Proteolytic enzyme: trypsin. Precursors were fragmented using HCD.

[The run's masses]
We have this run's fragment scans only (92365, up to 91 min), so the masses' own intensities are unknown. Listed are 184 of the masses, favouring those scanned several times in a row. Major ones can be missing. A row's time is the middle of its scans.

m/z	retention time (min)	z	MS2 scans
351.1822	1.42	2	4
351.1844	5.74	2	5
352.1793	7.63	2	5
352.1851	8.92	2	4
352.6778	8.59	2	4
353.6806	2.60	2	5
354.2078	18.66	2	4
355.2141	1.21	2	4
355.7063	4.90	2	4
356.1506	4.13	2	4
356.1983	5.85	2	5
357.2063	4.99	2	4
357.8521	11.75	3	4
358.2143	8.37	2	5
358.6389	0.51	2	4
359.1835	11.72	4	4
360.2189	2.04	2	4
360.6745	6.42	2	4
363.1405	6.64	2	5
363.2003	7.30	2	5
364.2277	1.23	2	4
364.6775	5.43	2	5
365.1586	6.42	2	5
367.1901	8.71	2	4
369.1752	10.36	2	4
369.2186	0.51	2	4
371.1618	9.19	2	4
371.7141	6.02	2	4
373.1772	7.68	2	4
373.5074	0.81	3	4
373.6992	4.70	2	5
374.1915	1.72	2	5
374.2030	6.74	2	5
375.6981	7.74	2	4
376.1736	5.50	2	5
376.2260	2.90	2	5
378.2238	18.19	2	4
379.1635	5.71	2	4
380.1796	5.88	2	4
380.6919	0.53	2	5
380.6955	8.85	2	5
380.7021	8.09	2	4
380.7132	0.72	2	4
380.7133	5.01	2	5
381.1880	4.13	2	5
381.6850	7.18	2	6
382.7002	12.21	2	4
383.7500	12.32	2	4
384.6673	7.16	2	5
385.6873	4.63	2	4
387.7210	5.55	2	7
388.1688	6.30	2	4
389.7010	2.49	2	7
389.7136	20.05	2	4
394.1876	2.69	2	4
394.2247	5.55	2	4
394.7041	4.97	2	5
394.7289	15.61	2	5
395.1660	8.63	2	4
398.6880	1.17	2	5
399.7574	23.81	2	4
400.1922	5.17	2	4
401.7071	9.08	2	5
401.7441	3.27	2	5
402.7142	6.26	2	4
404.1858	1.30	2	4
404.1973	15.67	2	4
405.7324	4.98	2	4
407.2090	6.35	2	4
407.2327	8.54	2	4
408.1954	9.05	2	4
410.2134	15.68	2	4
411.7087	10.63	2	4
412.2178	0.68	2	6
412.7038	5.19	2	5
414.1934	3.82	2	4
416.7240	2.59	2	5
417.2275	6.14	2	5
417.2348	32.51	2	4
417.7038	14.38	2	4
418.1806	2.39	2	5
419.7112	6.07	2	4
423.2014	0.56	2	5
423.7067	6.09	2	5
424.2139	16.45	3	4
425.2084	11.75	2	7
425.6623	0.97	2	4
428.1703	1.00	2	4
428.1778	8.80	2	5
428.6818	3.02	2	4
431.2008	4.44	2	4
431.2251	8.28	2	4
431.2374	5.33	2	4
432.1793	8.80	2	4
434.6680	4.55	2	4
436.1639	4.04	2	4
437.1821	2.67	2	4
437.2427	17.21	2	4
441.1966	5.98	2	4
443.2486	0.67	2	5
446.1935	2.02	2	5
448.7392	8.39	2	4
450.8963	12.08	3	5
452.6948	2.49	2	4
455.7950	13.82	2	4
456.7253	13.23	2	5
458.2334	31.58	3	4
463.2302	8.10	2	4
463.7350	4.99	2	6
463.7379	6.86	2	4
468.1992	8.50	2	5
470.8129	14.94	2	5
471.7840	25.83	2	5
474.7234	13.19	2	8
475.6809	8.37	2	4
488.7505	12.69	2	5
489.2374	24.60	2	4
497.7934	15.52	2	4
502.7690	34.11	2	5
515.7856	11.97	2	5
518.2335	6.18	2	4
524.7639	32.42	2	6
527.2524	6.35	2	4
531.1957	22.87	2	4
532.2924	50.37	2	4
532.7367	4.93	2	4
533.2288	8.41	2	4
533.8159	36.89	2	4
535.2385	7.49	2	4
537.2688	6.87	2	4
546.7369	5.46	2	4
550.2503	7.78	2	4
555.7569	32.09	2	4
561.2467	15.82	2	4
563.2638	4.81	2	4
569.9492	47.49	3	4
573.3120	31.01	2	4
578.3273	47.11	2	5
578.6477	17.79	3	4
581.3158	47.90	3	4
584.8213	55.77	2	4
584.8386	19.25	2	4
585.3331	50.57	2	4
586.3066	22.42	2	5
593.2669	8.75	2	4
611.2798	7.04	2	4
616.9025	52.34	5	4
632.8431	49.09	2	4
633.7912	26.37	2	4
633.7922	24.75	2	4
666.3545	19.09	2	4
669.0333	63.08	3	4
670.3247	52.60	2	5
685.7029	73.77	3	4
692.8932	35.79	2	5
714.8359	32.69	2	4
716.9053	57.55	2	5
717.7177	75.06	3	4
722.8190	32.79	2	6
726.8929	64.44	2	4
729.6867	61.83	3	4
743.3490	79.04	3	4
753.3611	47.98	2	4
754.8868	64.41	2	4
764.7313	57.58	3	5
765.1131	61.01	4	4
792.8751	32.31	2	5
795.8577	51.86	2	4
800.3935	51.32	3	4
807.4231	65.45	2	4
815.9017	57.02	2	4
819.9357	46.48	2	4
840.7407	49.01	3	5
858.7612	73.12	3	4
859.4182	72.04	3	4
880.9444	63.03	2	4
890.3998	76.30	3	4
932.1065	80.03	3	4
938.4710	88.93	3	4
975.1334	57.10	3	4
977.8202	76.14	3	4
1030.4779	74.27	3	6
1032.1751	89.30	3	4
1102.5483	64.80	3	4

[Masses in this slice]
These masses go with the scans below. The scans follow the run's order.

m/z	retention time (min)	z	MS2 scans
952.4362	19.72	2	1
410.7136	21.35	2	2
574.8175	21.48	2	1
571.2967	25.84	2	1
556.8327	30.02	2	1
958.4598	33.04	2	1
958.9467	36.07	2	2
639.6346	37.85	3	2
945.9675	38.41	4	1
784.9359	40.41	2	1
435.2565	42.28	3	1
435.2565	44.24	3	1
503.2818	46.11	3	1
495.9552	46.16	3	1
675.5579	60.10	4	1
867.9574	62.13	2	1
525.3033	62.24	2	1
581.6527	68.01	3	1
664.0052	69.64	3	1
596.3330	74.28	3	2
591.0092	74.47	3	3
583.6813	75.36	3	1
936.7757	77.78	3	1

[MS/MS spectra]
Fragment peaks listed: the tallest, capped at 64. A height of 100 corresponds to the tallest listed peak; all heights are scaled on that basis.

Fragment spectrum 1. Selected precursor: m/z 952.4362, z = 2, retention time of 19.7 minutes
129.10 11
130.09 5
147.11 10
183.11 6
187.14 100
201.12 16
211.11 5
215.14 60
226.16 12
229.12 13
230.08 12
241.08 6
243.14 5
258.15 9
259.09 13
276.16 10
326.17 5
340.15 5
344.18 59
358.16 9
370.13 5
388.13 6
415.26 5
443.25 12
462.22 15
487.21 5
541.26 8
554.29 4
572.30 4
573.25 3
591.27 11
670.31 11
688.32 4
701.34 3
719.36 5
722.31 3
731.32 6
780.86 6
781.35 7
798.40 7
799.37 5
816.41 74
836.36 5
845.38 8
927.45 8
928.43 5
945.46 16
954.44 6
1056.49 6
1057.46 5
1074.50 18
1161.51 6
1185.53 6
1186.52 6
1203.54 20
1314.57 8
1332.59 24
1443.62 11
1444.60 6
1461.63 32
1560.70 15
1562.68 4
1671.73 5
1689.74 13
Proposed peptide: TIEVEEEEEPKEGEEK
Reliability: very strong
Ions assigned: 129.10 [y1-18] | 130.09 [y1-17] | 147.11 [y1] | 187.14 [a2] | 201.12 [internal-EV-28] | 211.11 [internal-EV-18] | 215.14 [b2] | 226.16 [internal-PK] | 229.12 [internal-EV] | 241.08 [internal-EE-18] | 243.14 [internal-IE] | 258.15 [y2-18] | 259.09 [internal-EE] | 276.16 [y2] | 326.17 [b3-18] | 340.15 [internal-EVE-18] | 344.18 [b3] | 358.16 [internal-EVE] | 370.13 [internal-EEE-18] | 388.13 [internal-EEE] | 415.26 [a4] | 443.25 [b4] | 462.22 [y4] | 487.21 [internal-EVEE] | 541.26 [internal-PKEGE] | 554.29 [b5-18] | 572.30 [b5] | 573.25 [y5-18] | 591.27 [y5] | 670.31 [internal-PKEGEE] | 701.34 [b6] | 719.36 [y6] | 722.31 [y12-18^2] | 731.32 [y12^2] | 780.86 [y13^2] | 781.35 [y13^2 M+1] | 798.40 [y7-18] | 816.41 [y7] | 845.38 [y14^2] | 927.45 [y8-18] | 928.43 [y8-17] | 945.46 [y8] | 1056.49 [y9-18] | 1074.50 [y9] | 1186.52 [y10-17] | 1203.54 [y10] | 1314.57 [y11-18] | 1332.59 [y11] | 1443.62 [y12-18] | 1444.60 [y12-17] | 1461.63 [y12] | 1560.70 [y13] | 1671.73 [y14-18] | 1689.74 [y14]

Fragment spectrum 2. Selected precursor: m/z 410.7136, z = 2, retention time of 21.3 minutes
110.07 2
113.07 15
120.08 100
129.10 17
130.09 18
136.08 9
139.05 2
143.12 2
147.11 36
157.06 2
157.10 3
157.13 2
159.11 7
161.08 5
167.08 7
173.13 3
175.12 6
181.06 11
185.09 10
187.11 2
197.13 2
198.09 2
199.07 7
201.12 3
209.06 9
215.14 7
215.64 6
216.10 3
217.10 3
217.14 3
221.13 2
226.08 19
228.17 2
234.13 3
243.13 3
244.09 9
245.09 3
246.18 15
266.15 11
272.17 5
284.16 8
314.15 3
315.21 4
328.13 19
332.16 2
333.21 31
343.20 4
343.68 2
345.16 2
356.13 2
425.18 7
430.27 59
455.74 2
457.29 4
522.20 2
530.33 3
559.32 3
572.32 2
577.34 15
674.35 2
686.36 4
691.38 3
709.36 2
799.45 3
Proposed peptide: ENFPSVK
Reliability: very strong
Ions assigned: 120.08 [F immonium] | 129.10 [y1-18] | 130.09 [y1-17] | 147.11 [y1] | 157.10 [internal-PS-28] | 159.11 [internal-SV-28] | 167.08 [internal-PS-18] | 185.09 [internal-PS] | 187.11 [internal-SV] | 215.64 [y4^2] | 216.10 [a2] | 226.08 [b2-18] | 228.17 [y2-18] | 244.09 [b2] | 246.18 [y2] | 266.15 [internal-PSV-18] | 284.16 [internal-PSV] | 314.15 [internal-FPS-18] | 315.21 [y3-18] | 332.16 [internal-FPS] | 333.21 [y3] | 430.27 [y4] | 559.32 [y5-18] | 577.34 [y5] | 674.35 [y6-17] | 691.38 [y6]

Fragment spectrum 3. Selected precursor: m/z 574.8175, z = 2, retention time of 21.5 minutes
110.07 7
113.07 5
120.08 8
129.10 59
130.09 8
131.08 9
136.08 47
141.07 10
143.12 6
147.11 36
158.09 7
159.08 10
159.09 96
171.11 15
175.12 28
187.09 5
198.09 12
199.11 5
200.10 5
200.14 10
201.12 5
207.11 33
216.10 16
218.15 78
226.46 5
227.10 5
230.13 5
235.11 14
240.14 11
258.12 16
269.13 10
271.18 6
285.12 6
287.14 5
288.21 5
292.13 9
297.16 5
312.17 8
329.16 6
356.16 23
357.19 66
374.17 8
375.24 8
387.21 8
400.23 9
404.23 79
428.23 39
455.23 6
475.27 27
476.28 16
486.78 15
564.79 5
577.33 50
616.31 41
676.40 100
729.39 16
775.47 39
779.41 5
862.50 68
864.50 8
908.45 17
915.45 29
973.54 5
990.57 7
Proposed peptide: ASQSVVTTSIR
Reliability: very strong
Ions assigned: 131.08 [a2] | 141.07 [b2-18] | 158.09 [y1-17] | 159.08 [b2] | 175.12 [y1] | 269.13 [b3-18] | 271.18 [y2-17] | 287.14 [b3] | 288.21 [y2] | 356.16 [b4-18] | 374.17 [b4] | 375.24 [y3] | 455.23 [b5-18] | 476.28 [y4] | 486.78 [y9-18^2] | 577.33 [y5] | 676.40 [y6] | 775.47 [y7] | 862.50 [y8] | 973.54 [y9-17] | 990.57 [y9]
Likely interfering peptide: AYGELPENTR [z=2] - 235.11 [b2] | 292.13 [b3] | 616.31 [y5] | 729.39 [y6] | 915.45 [y8]

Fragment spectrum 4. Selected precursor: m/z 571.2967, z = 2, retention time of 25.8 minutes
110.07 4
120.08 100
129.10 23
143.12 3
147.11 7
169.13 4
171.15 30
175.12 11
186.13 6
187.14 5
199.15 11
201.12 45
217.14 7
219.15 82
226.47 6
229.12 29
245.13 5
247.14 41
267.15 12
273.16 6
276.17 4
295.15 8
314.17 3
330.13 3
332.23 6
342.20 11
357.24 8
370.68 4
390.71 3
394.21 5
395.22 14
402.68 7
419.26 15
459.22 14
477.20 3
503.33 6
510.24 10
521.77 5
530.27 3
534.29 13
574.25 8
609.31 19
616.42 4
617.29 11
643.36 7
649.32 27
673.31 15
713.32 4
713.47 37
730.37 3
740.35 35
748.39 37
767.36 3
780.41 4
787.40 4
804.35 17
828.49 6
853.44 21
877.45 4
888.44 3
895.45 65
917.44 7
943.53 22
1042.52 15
Proposed peptide: VFFVDDSGKK
Reliability: very strong
Ions assigned: 120.08 [F immonium] | 129.10 [y1-18] | 147.11 [y1] | 186.13 [internal-GK] | 219.15 [a2] | 247.14 [b2] | 273.16 [internal-SGK] | 330.13 [internal-VDD] | 332.23 [y3] | 394.21 [b3] | 419.26 [y4] | 477.20 [internal-FVDD] | 521.77 [y9^2] | 534.29 [y5] | 649.32 [y6] | 730.37 [y7-18] | 748.39 [y7] | 877.45 [y8-18] | 895.45 [y8] | 1042.52 [y9]

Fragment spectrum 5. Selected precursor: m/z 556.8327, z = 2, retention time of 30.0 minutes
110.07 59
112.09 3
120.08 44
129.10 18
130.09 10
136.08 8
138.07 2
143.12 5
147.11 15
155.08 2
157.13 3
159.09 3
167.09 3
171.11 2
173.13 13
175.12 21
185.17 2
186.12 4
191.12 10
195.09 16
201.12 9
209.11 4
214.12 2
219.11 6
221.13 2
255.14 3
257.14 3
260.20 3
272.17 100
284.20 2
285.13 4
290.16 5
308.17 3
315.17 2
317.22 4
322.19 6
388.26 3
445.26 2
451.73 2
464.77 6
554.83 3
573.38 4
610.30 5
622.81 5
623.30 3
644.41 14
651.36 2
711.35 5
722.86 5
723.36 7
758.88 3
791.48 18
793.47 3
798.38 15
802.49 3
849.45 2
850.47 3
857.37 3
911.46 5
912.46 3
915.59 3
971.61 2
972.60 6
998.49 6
Proposed peptide: LAHFAVIVSR
Reliability: very strong
Ions assigned: 110.07 [H immonium] | 112.09 [R-17 immonium] | 120.08 [F immonium] | 157.13 [a2] | 175.12 [y1] | 284.20 [internal-AVI] | 322.19 [b3] | 464.77 [y8^2] | 573.38 [y5] | 644.41 [y6] | 791.48 [y7]

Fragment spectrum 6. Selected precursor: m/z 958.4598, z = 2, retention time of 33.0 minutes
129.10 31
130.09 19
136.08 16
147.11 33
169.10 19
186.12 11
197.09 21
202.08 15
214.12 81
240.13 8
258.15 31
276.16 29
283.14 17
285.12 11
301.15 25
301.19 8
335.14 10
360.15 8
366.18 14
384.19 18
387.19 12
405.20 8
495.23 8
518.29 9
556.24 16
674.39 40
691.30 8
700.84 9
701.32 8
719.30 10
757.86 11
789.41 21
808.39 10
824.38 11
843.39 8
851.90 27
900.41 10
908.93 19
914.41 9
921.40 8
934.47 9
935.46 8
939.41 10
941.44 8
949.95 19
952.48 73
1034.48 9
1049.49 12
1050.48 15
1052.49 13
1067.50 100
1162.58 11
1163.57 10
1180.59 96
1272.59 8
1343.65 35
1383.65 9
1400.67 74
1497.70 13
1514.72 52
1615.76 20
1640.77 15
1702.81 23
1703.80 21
Proposed peptide: VNSTNGYIDYDRLEEK
Reliability: very strong
Ions assigned: 129.10 [y1-18] | 130.09 [y1-17] | 136.08 [Y immonium] | 147.11 [y1] | 186.12 [a2] | 197.09 [b2-17] | 202.08 [internal-NS] | 214.12 [b2] | 258.15 [y2-18] | 276.16 [y2] | 283.14 [b3-18] | 301.15 [b3] | 335.14 [internal-NGY] | 360.15 [internal-STNG] | 384.19 [b4-18] | 387.19 [y3-18] | 405.20 [y3] | 518.29 [y4] | 556.24 [b6-17] | 674.39 [y5] | 691.30 [b12-17^2] | 700.84 [y11^2] | 719.30 [b7-17] | 757.86 [y12^2] | 789.41 [y6] | 808.39 [y13^2] | 843.39 [y14-17^2] | 851.90 [y14^2] | 900.41 [y15-17^2] | 908.93 [y15^2] | 934.47 [y7-18] | 935.46 [y7-17] | 949.95 [parent-17^2] | 952.48 [y7] | 1049.49 [y8-18] | 1050.48 [y8-17] | 1067.50 [y8] | 1162.58 [y9-18] | 1163.57 [y9-17] | 1180.59 [y9] | 1343.65 [y10] | 1383.65 [y11-17] | 1400.67 [y11] | 1497.70 [y12-17] | 1514.72 [y12] | 1615.76 [y13] | 1640.77 [b14]

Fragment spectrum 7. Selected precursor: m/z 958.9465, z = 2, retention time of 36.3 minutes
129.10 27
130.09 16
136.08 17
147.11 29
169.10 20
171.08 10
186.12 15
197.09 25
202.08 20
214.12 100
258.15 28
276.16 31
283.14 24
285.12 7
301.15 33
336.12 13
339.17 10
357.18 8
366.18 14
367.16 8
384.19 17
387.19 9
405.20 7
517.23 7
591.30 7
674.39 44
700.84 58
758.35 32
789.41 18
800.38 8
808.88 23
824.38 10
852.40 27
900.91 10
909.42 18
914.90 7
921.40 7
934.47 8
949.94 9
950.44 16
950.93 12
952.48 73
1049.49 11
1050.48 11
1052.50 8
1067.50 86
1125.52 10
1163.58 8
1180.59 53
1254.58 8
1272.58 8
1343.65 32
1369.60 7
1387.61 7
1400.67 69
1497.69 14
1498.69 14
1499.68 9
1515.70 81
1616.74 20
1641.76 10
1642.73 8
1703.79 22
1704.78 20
Against scan 6, this peptide measures about 0.97 Da heavier. Recurring here: that scan's y5, y6, y7, y8, y9, y10, y11 and y11^2. Shifted by that mass, divided by the ion's charge: scan 6's b14 to 1641.76, y12 to 1515.70, y12^2 to 758.35, y13 to 1616.74, y13^2 to 808.88.
Proposed peptide: VNSTN[Deamidated]GYIDYDRLEEK
Reliability: very strong
Ions assigned: 129.10 [y1-18] | 130.09 [y1-17] | 136.08 [Y immonium] | 147.11 [y1] | 186.12 [a2] | 197.09 [b2-17] | 202.08 [internal-NS] | 214.12 [b2] | 258.15 [y2-18] | 276.16 [y2] | 283.14 [b3-18] | 301.15 [b3] | 336.12 [internal-N[Deamidated]GY] | 384.19 [b4-18] | 387.19 [y3-18] | 405.20 [y3] | 517.23 [b5] | 674.39 [y5] | 700.84 [y11^2] | 758.35 [y12^2] | 789.41 [y6] | 808.88 [y13^2] | 852.40 [y14^2] | 900.91 [y15-17^2] | 909.42 [y15^2] | 934.47 [y7-18] | 949.94 [parent-18^2] | 950.44 [parent-17^2] | 952.48 [y7] | 1049.49 [y8-18] | 1050.48 [y8-17] | 1067.50 [y8] | 1180.59 [y9] | 1343.65 [y10] | 1400.67 [y11] | 1497.69 [y12-18] | 1498.69 [y12-18 M+1] | 1515.70 [y12] | 1616.74 [y13] | 1641.76 [b14] | 1703.79 [y14]

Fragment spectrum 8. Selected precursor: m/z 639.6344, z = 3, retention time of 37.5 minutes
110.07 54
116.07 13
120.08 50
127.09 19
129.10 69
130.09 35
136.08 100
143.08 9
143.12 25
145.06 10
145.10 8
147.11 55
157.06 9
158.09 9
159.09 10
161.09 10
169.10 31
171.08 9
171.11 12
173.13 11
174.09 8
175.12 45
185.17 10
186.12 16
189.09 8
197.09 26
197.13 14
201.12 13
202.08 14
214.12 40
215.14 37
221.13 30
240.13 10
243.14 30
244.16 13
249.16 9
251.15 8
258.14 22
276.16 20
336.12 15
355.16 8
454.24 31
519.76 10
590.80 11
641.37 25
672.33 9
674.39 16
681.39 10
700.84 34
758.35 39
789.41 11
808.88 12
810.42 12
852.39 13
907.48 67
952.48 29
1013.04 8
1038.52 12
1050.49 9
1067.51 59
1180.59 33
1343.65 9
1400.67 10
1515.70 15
The same neutral mass as scan 7, at another charge. The peaks in common include that scan's y9, y10, y11, y11^2, y12, y12^2, y13^2 and y14^2.
Proposed peptide: VNSTN[Deamidated]GYIDYDRLEEK
Reliability: very strong
Ions assigned: 129.10 [y1-18] | 130.09 [y1-17] | 136.08 [Y immonium] | 147.11 [y1] | 161.09 [internal-ST-28] | 171.08 [internal-ST-18] | 174.09 [internal-NS-28] | 186.12 [a2] | 189.09 [internal-ST] | 197.09 [b2-17] | 202.08 [internal-NS] | 214.12 [b2] | 215.14 [internal-LE-28] | 243.14 [internal-LE] | 258.14 [y2-18] | 276.16 [y2] | 336.12 [internal-N[Deamidated]GY] | 590.80 [y9^2] | 672.33 [y10^2] | 674.39 [y5] | 700.84 [y11^2] | 758.35 [y12^2] | 789.41 [y6] | 808.88 [y13^2] | 852.39 [y14^2] | 952.48 [y7] | 1067.51 [y8] | 1180.59 [y9] | 1343.65 [y10] | 1400.67 [y11] | 1515.70 [y12]

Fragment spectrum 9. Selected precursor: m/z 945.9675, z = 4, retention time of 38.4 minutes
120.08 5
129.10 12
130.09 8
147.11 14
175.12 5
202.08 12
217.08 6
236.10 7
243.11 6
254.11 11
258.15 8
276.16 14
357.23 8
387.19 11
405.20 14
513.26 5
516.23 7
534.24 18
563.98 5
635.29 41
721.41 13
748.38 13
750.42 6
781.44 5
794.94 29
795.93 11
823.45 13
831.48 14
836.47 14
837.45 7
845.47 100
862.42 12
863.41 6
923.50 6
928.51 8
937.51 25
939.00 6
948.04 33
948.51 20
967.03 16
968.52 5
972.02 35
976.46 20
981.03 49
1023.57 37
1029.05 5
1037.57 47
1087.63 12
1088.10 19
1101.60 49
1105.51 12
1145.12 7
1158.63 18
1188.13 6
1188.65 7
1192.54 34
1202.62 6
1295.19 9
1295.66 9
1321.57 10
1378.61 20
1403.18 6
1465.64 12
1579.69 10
Proposed peptide: SLRPAPQPNRPNLFTPSSLQNSGESENNLSE[Methyl]EEK
Reliability: moderate
Ions assigned: 120.08 [F immonium] | 129.10 [y1-18] | 130.09 [y1-17] | 147.11 [y1] | 202.08 [internal-NS] | 217.08 [internal-ES] | 243.11 [internal-QN] | 258.15 [y2-18] | 276.16 [y2] | 357.23 [b3] | 387.19 [y3-18] | 405.20 [y3] | 563.98 [b15^3] | 635.29 [y5] | 721.41 [b13^2] | 748.38 [y6] | 794.94 [b14^2] | 845.47 [b15^2] | 862.42 [y7] | 928.51 [b17-18^2] | 937.51 [b17^2] | 972.02 [b18-18^2] | 976.46 [y8] | 981.03 [b18^2] | 1029.05 [b19-17^2] | 1037.57 [b19^2] | 1101.60 [b20^2] | 1105.51 [y9] | 1158.63 [b21^2] | 1192.54 [y10] | 1321.57 [y11] | 1378.61 [y12] | 1465.64 [y13] | 1579.69 [y14]

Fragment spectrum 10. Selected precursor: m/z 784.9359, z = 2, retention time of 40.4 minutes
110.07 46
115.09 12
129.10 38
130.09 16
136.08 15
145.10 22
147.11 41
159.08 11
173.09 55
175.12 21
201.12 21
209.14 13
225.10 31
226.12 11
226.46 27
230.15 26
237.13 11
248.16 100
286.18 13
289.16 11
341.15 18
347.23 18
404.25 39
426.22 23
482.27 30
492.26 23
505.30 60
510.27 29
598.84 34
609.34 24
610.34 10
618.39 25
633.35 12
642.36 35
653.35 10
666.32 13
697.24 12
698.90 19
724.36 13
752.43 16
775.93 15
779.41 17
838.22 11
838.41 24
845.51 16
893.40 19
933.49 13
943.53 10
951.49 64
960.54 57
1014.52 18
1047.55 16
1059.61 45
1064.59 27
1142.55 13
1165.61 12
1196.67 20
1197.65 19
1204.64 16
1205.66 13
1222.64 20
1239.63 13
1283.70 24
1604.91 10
Proposed peptide: ASLFSTRSLTTGVTK
Reliability: strong
Ions assigned: 129.10 [y1-18] | 130.09 [y1-17] | 147.11 [y1] | 159.08 [b2] | 230.15 [y2-18] | 248.16 [y2] | 347.23 [y3] | 404.25 [y4] | 482.27 [b9^2] | 492.26 [internal-FSTR] | 505.30 [y5] | 775.93 [parent-18^2] | 1047.55 [b10-17] | 1064.59 [b10] | 1165.61 [b11] | 1204.64 [b12-18] | 1222.64 [b12]

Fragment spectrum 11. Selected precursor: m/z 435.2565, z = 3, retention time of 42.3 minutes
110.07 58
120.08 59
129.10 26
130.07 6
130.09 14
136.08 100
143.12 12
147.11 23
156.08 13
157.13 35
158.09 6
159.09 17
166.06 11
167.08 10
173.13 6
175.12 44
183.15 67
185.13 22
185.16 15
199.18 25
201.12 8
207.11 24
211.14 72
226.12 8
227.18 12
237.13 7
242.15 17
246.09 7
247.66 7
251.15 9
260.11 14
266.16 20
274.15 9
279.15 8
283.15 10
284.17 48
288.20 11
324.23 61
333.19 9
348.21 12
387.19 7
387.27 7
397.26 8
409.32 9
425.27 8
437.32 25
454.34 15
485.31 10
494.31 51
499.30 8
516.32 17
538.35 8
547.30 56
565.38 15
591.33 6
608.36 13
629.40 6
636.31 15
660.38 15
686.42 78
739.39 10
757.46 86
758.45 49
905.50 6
Proposed peptide: PLLLQMNPIHK
Reliability: very strong
Ions assigned: 110.07 [H immonium] | 129.10 [y1-18] | 130.09 [y1-17] | 147.11 [y1] | 183.15 [a2] | 211.14 [b2] | 247.66 [y4^2] | 266.16 [y2-18] | 284.17 [y2] | 324.23 [b3] | 348.21 [internal-PIH] | 397.26 [y3] | 409.32 [a4] | 437.32 [b4] | 494.31 [y4] | 565.38 [b5] | 591.33 [y5-17] | 608.36 [y5] | 739.39 [y6]

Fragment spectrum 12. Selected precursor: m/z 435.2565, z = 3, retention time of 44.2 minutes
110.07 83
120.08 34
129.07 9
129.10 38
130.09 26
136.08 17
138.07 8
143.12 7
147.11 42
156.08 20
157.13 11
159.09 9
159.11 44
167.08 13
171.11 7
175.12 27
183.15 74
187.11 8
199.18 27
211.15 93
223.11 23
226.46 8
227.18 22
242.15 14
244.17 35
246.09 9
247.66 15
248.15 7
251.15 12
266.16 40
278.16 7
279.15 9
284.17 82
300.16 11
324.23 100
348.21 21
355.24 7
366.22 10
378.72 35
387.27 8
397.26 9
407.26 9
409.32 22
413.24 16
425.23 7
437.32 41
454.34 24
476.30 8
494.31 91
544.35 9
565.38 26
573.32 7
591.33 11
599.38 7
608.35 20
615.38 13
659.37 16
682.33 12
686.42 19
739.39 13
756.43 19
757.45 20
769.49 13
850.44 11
The same precursor as scan 11, but 2 min later. Shared peaks include that scan's b5, y1, y2, y3, y4, y4^2, y5 and y6.
Proposed peptide: PLLLQMNPIHK
Reliability: very strong
Ions assigned: 110.07 [H immonium] | 129.10 [y1-18] | 130.09 [y1-17] | 147.11 [y1] | 183.15 [a2] | 199.18 [internal-LL-28] | 211.15 [b2] | 227.18 [internal-LL] | 242.15 [internal-LQ] | 246.09 [internal-MN] | 247.66 [y4^2] | 251.15 [internal-IH] | 266.16 [y2-18] | 284.17 [y2] | 324.23 [b3] | 348.21 [internal-PIH] | 355.24 [internal-LLQ] | 397.26 [y3] | 409.32 [a4] | 437.32 [b4] | 476.30 [y4-18] | 494.31 [y4] | 565.38 [b5] | 591.33 [y5-17] | 608.35 [y5] | 739.39 [y6]

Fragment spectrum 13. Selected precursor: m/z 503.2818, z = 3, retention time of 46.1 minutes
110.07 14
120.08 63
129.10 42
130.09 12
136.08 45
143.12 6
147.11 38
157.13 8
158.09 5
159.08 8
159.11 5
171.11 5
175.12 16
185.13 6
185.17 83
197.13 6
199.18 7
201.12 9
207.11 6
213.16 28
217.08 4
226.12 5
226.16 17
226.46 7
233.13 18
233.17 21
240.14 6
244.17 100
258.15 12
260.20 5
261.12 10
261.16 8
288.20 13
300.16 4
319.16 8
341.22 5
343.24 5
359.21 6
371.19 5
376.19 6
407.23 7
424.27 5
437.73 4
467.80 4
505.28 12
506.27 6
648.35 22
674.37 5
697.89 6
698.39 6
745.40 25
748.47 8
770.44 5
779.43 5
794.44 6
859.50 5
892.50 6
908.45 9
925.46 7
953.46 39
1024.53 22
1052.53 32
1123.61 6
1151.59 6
Proposed peptide: IVSSTGALALTEVPK plus a sodium ion in place of a proton (+21.982 Da), site not determined
Reliability: strong
Ions assigned: 129.10 [y1-18] | 130.09 [y1-17] | 147.11 [y1] | 185.17 [a2] | 213.16 [b2] | 226.16 [y2-18] | 244.17 [y2] | 343.24 [y3] | 648.35 [y13^2] | 697.89 [y14^2] | 698.39 [y14^2 M+1] | 779.43 [y7] | 892.50 [y8]

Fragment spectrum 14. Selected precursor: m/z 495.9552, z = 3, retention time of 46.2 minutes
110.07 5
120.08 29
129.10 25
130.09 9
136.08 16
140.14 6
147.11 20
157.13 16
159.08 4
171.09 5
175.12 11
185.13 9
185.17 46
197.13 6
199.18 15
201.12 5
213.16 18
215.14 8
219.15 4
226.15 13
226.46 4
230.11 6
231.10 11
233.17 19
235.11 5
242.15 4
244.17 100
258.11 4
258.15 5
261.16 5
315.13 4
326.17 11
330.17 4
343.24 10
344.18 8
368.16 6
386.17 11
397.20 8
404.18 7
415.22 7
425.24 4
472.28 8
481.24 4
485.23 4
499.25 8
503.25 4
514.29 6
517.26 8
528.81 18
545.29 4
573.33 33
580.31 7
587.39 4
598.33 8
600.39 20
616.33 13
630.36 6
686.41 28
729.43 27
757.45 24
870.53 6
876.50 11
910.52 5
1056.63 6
Relative to scan 13, the neutral mass is about 21.98 Da lighter. The peaks in common include that scan's b2, y1 and y2. Moved by the same mass: scan 13's y7 to 757.45, y8 to 870.53.
Proposed peptide: IVSSTGALALTEVPK
Reliability: very strong
Ions assigned: 129.10 [y1-18] | 130.09 [y1-17] | 147.11 [y1] | 159.08 [internal-TG] | 185.17 [a2] | 197.13 [internal-VP] | 213.16 [b2] | 215.14 [internal-LT] | 226.15 [y2-18] | 230.11 [internal-TGA] | 231.10 [internal-TE] | 242.15 [internal-GAL] | 244.17 [y2] | 326.17 [internal-EVP] | 330.17 [internal-TEV] | 344.18 [internal-LTE] | 415.22 [internal-ALTE] | 425.24 [y13^3] | 472.28 [y4] | 545.29 [b6] | 573.33 [y5] | 598.33 [b7-18] | 616.33 [b7] | 686.41 [y6] | 757.45 [y7] | 870.53 [y8]

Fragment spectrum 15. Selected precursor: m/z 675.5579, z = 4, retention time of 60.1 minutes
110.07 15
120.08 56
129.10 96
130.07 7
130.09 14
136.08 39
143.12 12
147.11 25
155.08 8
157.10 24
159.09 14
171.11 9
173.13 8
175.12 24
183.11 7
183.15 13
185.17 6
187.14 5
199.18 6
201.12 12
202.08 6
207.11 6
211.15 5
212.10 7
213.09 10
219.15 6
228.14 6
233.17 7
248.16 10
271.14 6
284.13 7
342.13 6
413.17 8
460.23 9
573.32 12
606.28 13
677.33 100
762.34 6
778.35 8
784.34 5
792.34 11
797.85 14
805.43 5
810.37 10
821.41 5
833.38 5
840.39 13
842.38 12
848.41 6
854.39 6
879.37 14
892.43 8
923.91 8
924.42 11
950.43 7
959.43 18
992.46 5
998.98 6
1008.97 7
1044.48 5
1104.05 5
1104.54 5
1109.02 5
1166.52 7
Proposed peptide: none found

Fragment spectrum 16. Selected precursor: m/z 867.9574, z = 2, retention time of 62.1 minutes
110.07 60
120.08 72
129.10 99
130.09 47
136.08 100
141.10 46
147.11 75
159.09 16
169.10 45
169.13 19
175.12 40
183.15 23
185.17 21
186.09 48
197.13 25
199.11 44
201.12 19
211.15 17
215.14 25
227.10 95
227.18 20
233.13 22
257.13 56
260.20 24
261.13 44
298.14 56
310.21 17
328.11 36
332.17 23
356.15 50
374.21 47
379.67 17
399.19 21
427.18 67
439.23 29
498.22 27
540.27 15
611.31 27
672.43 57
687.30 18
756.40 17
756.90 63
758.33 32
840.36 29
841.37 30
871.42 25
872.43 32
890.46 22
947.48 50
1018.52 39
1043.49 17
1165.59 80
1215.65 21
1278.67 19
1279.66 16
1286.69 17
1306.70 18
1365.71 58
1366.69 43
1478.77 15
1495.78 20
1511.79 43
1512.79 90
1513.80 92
Proposed peptide: NAALSIFAGGEESIISR
Reliability: very strong
Ions assigned: 120.08 [F immonium] | 175.12 [y1] | 186.09 [b2] | 257.13 [b3] | 439.23 [b5-18] | 890.46 [y8] | 947.48 [y9] | 1018.52 [y10] | 1165.59 [y11] | 1278.67 [y12] | 1365.71 [y13]

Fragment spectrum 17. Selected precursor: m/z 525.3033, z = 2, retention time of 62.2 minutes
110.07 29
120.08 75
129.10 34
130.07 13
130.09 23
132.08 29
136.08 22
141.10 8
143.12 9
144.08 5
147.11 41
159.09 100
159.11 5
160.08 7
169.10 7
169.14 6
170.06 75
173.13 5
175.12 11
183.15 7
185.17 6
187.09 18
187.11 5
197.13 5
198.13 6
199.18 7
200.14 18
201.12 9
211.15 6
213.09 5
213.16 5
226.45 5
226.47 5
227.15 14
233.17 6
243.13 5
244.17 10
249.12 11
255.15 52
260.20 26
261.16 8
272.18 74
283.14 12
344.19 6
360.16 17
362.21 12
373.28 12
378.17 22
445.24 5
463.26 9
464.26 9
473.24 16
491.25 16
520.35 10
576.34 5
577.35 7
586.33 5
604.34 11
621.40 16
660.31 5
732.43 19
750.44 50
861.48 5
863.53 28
Proposed peptide: WIETFLLK
Reliability: very strong
Ions assigned: 120.08 [F immonium] | 129.10 [y1-18] | 130.09 [y1-17] | 147.11 [y1] | 159.09 [W immonium] | 233.17 [internal-FL-28] | 243.13 [internal-IE] | 249.12 [internal-TF] | 260.20 [y2] | 261.16 [internal-FL] | 272.18 [a2] | 360.16 [internal-ETF-18] | 362.21 [internal-TFL] | 373.28 [y3] | 378.17 [internal-ETF] | 491.25 [internal-IETF] | 520.35 [y4] | 621.40 [y5] | 732.43 [y6-18] | 750.44 [y6] | 863.53 [y7]

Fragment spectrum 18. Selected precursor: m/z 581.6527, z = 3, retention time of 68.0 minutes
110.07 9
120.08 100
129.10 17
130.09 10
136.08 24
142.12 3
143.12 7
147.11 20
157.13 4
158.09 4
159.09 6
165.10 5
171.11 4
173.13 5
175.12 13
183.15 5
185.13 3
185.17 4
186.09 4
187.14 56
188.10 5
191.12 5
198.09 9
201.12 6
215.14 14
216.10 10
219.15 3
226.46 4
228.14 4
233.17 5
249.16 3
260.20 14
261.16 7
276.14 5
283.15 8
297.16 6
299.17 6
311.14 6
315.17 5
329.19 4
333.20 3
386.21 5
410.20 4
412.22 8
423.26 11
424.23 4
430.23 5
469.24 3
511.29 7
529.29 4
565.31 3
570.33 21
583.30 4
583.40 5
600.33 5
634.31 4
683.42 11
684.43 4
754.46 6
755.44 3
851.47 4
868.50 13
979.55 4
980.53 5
Proposed peptide: TINTVAFQNAIFYLK
Reliability: very strong
Ions assigned: 120.08 [F immonium] | 129.10 [y1-18] | 130.09 [y1-17] | 136.08 [Y immonium] | 143.12 [internal-VA-28] | 147.11 [y1] | 157.13 [internal-AI-28] | 158.09 [internal-NA-28] | 171.11 [internal-VA] | 173.13 [internal-TV-28] | 185.13 [internal-AI] | 186.09 [internal-NA] | 187.14 [a2] | 188.10 [internal-NT-28] | 198.09 [internal-NT-18] | 201.12 [internal-TV] | 215.14 [b2] | 216.10 [internal-NT] | 228.14 [internal-IN] | 233.17 [internal-IF-28] | 260.20 [y2] | 261.16 [internal-IF] | 276.14 [internal-FQ] | 283.15 [internal-FY-28] | 297.16 [internal-NTV-18] | 299.17 [internal-NAI] | 311.14 [internal-FY] | 315.17 [internal-NTV] | 329.19 [b3] | 386.21 [internal-NTVA] | 412.22 [b4-18] | 423.26 [y3] | 424.23 [internal-IFY] | 430.23 [b4] | 511.29 [b5-18] | 529.29 [b5] | 570.33 [y4] | 600.33 [b6] | 683.42 [y5] | 754.46 [y6] | 851.47 [y7-17] | 868.50 [y7] | 979.55 [y8-17]

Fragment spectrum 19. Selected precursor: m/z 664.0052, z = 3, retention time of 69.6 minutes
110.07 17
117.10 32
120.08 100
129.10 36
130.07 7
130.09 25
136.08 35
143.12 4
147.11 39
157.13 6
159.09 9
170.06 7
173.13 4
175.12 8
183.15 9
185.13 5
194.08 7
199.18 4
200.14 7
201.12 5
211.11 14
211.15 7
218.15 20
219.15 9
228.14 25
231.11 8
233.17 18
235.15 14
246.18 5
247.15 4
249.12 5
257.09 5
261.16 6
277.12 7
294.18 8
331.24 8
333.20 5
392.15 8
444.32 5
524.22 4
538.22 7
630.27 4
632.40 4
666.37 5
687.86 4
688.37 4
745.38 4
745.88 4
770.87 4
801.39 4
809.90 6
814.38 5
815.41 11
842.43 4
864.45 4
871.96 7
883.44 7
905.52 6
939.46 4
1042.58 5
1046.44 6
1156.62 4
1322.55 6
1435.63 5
Proposed peptide: VYNTLTDTELAVVTSVVK plus a calcium ion in place of two protons (+37.947 Da), site not determined
Reliability: very weak
Ions assigned: 129.10 [y1-18] | 130.09 [y1-17] | 136.08 [Y immonium] | 147.11 [y1] | 173.13 [y3^2] | 235.15 [a2] | 246.18 [y2] | 632.40 [y6] | 864.45 [y16^2]

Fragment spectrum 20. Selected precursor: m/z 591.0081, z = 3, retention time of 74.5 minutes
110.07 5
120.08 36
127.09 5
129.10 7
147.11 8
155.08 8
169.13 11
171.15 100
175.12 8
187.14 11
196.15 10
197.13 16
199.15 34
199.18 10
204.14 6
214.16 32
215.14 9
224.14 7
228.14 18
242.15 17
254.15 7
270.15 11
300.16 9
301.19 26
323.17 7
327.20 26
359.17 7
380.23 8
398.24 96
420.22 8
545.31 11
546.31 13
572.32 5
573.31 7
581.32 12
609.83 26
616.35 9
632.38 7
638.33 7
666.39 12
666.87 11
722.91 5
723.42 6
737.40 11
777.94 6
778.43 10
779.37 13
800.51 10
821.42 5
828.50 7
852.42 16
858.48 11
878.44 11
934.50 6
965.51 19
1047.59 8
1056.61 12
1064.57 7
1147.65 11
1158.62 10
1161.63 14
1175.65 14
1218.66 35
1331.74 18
Proposed peptide: VVQIIGPVLDVAFPPGK plus a sodium ion in place of a proton (+21.982 Da), site not determined
Reliability: strong
Ions assigned: 120.08 [F immonium] | 127.09 [internal-GP-28] | 129.10 [y1-18] | 147.11 [y1] | 155.08 [internal-GP] | 169.13 [internal-PV-28] | 171.15 [a2] | 197.13 [internal-PV] | 199.15 [b2] | 204.14 [y2] | 214.16 [internal-QI-28] | 228.14 [internal-VQ] | 242.15 [internal-QI] | 254.15 [internal-GPV] | 301.19 [y3] | 327.20 [b3] | 380.23 [y4-18] | 398.24 [y4] | 545.31 [y5] | 572.32 [y11-18^2] | 581.32 [y11^2] | 609.83 [y12^2] | 616.35 [y6] | 722.91 [y14^2] | 723.42 [y14^2 M+1] | 777.94 [y15-18^2] | 778.43 [y15-17^2] | 852.42 [y8] | 965.51 [y9] | 1056.61 [b10] | 1064.57 [y10] | 1161.63 [y11] | 1218.66 [y12] | 1331.74 [y13]

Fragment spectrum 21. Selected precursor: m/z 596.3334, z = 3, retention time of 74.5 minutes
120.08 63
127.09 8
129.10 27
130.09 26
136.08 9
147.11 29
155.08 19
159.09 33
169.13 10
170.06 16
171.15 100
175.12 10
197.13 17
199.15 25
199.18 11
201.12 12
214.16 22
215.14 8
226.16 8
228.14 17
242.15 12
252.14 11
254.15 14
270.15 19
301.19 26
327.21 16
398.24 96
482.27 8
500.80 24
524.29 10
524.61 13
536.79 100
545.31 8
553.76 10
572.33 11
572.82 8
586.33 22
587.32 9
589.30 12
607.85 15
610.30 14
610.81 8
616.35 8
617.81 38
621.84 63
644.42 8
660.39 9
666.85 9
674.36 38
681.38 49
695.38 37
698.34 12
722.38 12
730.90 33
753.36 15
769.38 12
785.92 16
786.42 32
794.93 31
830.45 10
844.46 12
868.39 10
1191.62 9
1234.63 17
Relative to scan 20, this peptide measures about 15.98 Da heavier. Recurring here: that scan's b2, b3, y1, y3, y4, y5 and y6. Moved by the same mass, divided by the ion's charge: scan 20's y8 to 868.39, y11^2 to 589.30, y12 to 1234.63, y12^2 to 617.81, y14^2 to 730.90.
Proposed peptide: VVQIIGPVLDVAFPPGK with a potassium ion in place of a proton (+37.956 Da); the site is not settled
Reliability: strong
Ions assigned: 120.08 [F immonium] | 127.09 [internal-GP-28] | 129.10 [y1-18] | 130.09 [y1-17] | 147.11 [y1] | 155.08 [internal-GP] | 169.13 [internal-PV-28] | 171.15 [a2] | 197.13 [internal-PV] | 199.15 [b2] | 214.16 [internal-QI-28] | 228.14 [internal-VQ] | 242.15 [internal-QI] | 252.14 [internal-PPG] | 254.15 [internal-GPV] | 301.19 [y3] | 327.21 [b3] | 398.24 [y4] | 545.31 [y5] | 589.30 [y11^2] | 616.35 [y6] | 617.81 [y12^2] | 674.36 [y13^2] | 722.38 [y14-17^2] | 730.90 [y14^2] | 785.92 [y15-18^2] | 786.42 [y15-17^2] | 794.93 [y15^2] | 844.46 [y16^2] | 868.39 [y8] | 1234.63 [y12]

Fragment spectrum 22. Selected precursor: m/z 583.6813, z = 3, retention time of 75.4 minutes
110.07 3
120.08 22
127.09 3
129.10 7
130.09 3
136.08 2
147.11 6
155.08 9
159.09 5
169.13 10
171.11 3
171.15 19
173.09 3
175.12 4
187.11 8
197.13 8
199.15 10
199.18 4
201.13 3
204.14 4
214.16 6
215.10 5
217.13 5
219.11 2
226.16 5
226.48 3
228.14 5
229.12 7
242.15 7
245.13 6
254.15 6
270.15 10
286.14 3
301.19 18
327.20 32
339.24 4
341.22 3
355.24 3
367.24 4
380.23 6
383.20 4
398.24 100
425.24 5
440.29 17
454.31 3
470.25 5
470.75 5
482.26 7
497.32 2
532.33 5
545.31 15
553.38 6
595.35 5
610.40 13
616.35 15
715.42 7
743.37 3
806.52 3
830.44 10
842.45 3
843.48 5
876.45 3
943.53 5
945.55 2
Compared with scan 20, the neutral mass is about 21.98 Da lighter. Recurring here: that scan's b2, b3, y1, y2, y3, y4, y5 and y6. Shifted by that mass: scan 20's y8 to 830.44, y9 to 943.53.
Proposed peptide: VVQIIGPVLDVAFPPGK
Reliability: very strong
Ions assigned: 120.08 [F immonium] | 127.09 [internal-GP-28] | 129.10 [y1-18] | 130.09 [y1-17] | 147.11 [y1] | 155.08 [internal-GP] | 169.13 [internal-PV-28] | 171.11 [internal-IG] | 171.15 [a2] | 187.11 [y2-17] | 197.13 [internal-PV] | 199.15 [b2] | 201.13 [internal-LD-28] | 204.14 [y2] | 214.16 [internal-QI-28] | 215.10 [internal-DV] | 217.13 [internal-FP-28] | 219.11 [internal-AF] | 228.14 [internal-VQ] | 229.12 [internal-LD] | 242.15 [internal-QI] | 245.13 [internal-FP] | 254.15 [internal-GPV] | 286.14 [internal-DVA] | 301.19 [y3] | 327.20 [b3] | 341.22 [internal-VQI] | 355.24 [internal-QII] | 367.24 [internal-IGPV] | 380.23 [y4-18] | 398.24 [y4] | 425.24 [internal-PVLD] | 440.29 [b4] | 454.31 [internal-VQII] | 545.31 [y5] | 553.38 [b5] | 595.35 [internal-PVLDVA] | 610.40 [b6] | 616.35 [y6] | 715.42 [y7] | 806.52 [b8] | 830.44 [y8] | 943.53 [y9]

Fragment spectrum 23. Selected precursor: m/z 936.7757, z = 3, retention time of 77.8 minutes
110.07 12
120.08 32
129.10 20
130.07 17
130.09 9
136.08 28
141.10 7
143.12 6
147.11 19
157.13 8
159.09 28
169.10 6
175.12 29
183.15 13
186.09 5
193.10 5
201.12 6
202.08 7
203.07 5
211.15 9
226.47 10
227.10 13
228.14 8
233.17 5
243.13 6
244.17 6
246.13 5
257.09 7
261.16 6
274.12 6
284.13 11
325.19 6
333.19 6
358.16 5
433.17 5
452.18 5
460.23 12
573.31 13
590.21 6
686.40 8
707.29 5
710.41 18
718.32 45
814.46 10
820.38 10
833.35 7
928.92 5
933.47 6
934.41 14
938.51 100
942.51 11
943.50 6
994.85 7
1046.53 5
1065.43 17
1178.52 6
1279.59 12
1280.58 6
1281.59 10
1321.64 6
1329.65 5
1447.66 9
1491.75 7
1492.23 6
Proposed peptide: EEGYEVILINSNPATIMTDPEMADR
Reliability: very strong
Ions assigned: 136.08 [Y immonium] | 175.12 [y1] | 590.21 [b5-18] | 707.29 [b6] | 718.32 [y6] | 820.38 [b7] | 833.35 [y7] | 933.47 [b8] | 934.41 [y8] | 1046.53 [b9] | 1065.43 [y9] | 1178.52 [y10] | 1279.59 [y11] | 1447.66 [y13]

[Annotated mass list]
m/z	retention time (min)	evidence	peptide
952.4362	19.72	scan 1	TIEVEEEEEPKEGEEK
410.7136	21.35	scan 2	ENFPSVK
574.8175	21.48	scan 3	ASQSVVTTSIR
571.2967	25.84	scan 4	VFFVDDSGKK
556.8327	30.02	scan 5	LAHFAVIVSR
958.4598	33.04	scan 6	VNSTNGYIDYDRLEEK
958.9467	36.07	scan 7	VNSTN[Deamidated]GYIDYDRLEEK
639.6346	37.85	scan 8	VNSTN[Deamidated]GYIDYDRLEEK
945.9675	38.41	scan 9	SLRPAPQPNRPNLFTPSSLQNSGESENNLSE[Methyl]EEK (uncertain)
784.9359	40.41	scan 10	ASLFSTRSLTTGVTK
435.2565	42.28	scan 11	PLLLQMNPIHK
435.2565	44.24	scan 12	PLLLQMNPIHK
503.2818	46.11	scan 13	IVSSTGALALTEVPK, carrying a sodium ion in place of a proton (+21.982 Da) at an undetermined site
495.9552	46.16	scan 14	IVSSTGALALTEVPK
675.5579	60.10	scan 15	unlabelled
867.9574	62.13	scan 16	NAALSIFAGGEESIISR
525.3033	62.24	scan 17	WIETFLLK
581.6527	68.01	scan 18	TINTVAFQNAIFYLK
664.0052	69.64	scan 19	VYNTLTDTELAVVTSVVK, carrying a calcium ion in place of two protons (+37.947 Da) at an undetermined site (only a guess)
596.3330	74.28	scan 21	VVQIIGPVLDVAFPPGK with a potassium ion in place of a proton (+37.956 Da) (unlocalised)
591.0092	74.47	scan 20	VVQIIGPVLDVAFPPGK with a sodium ion in place of a proton (+21.982 Da); the site is not settled
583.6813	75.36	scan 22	VVQIIGPVLDVAFPPGK
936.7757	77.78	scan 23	EEGYEVILINSNPATIMTDPEMADR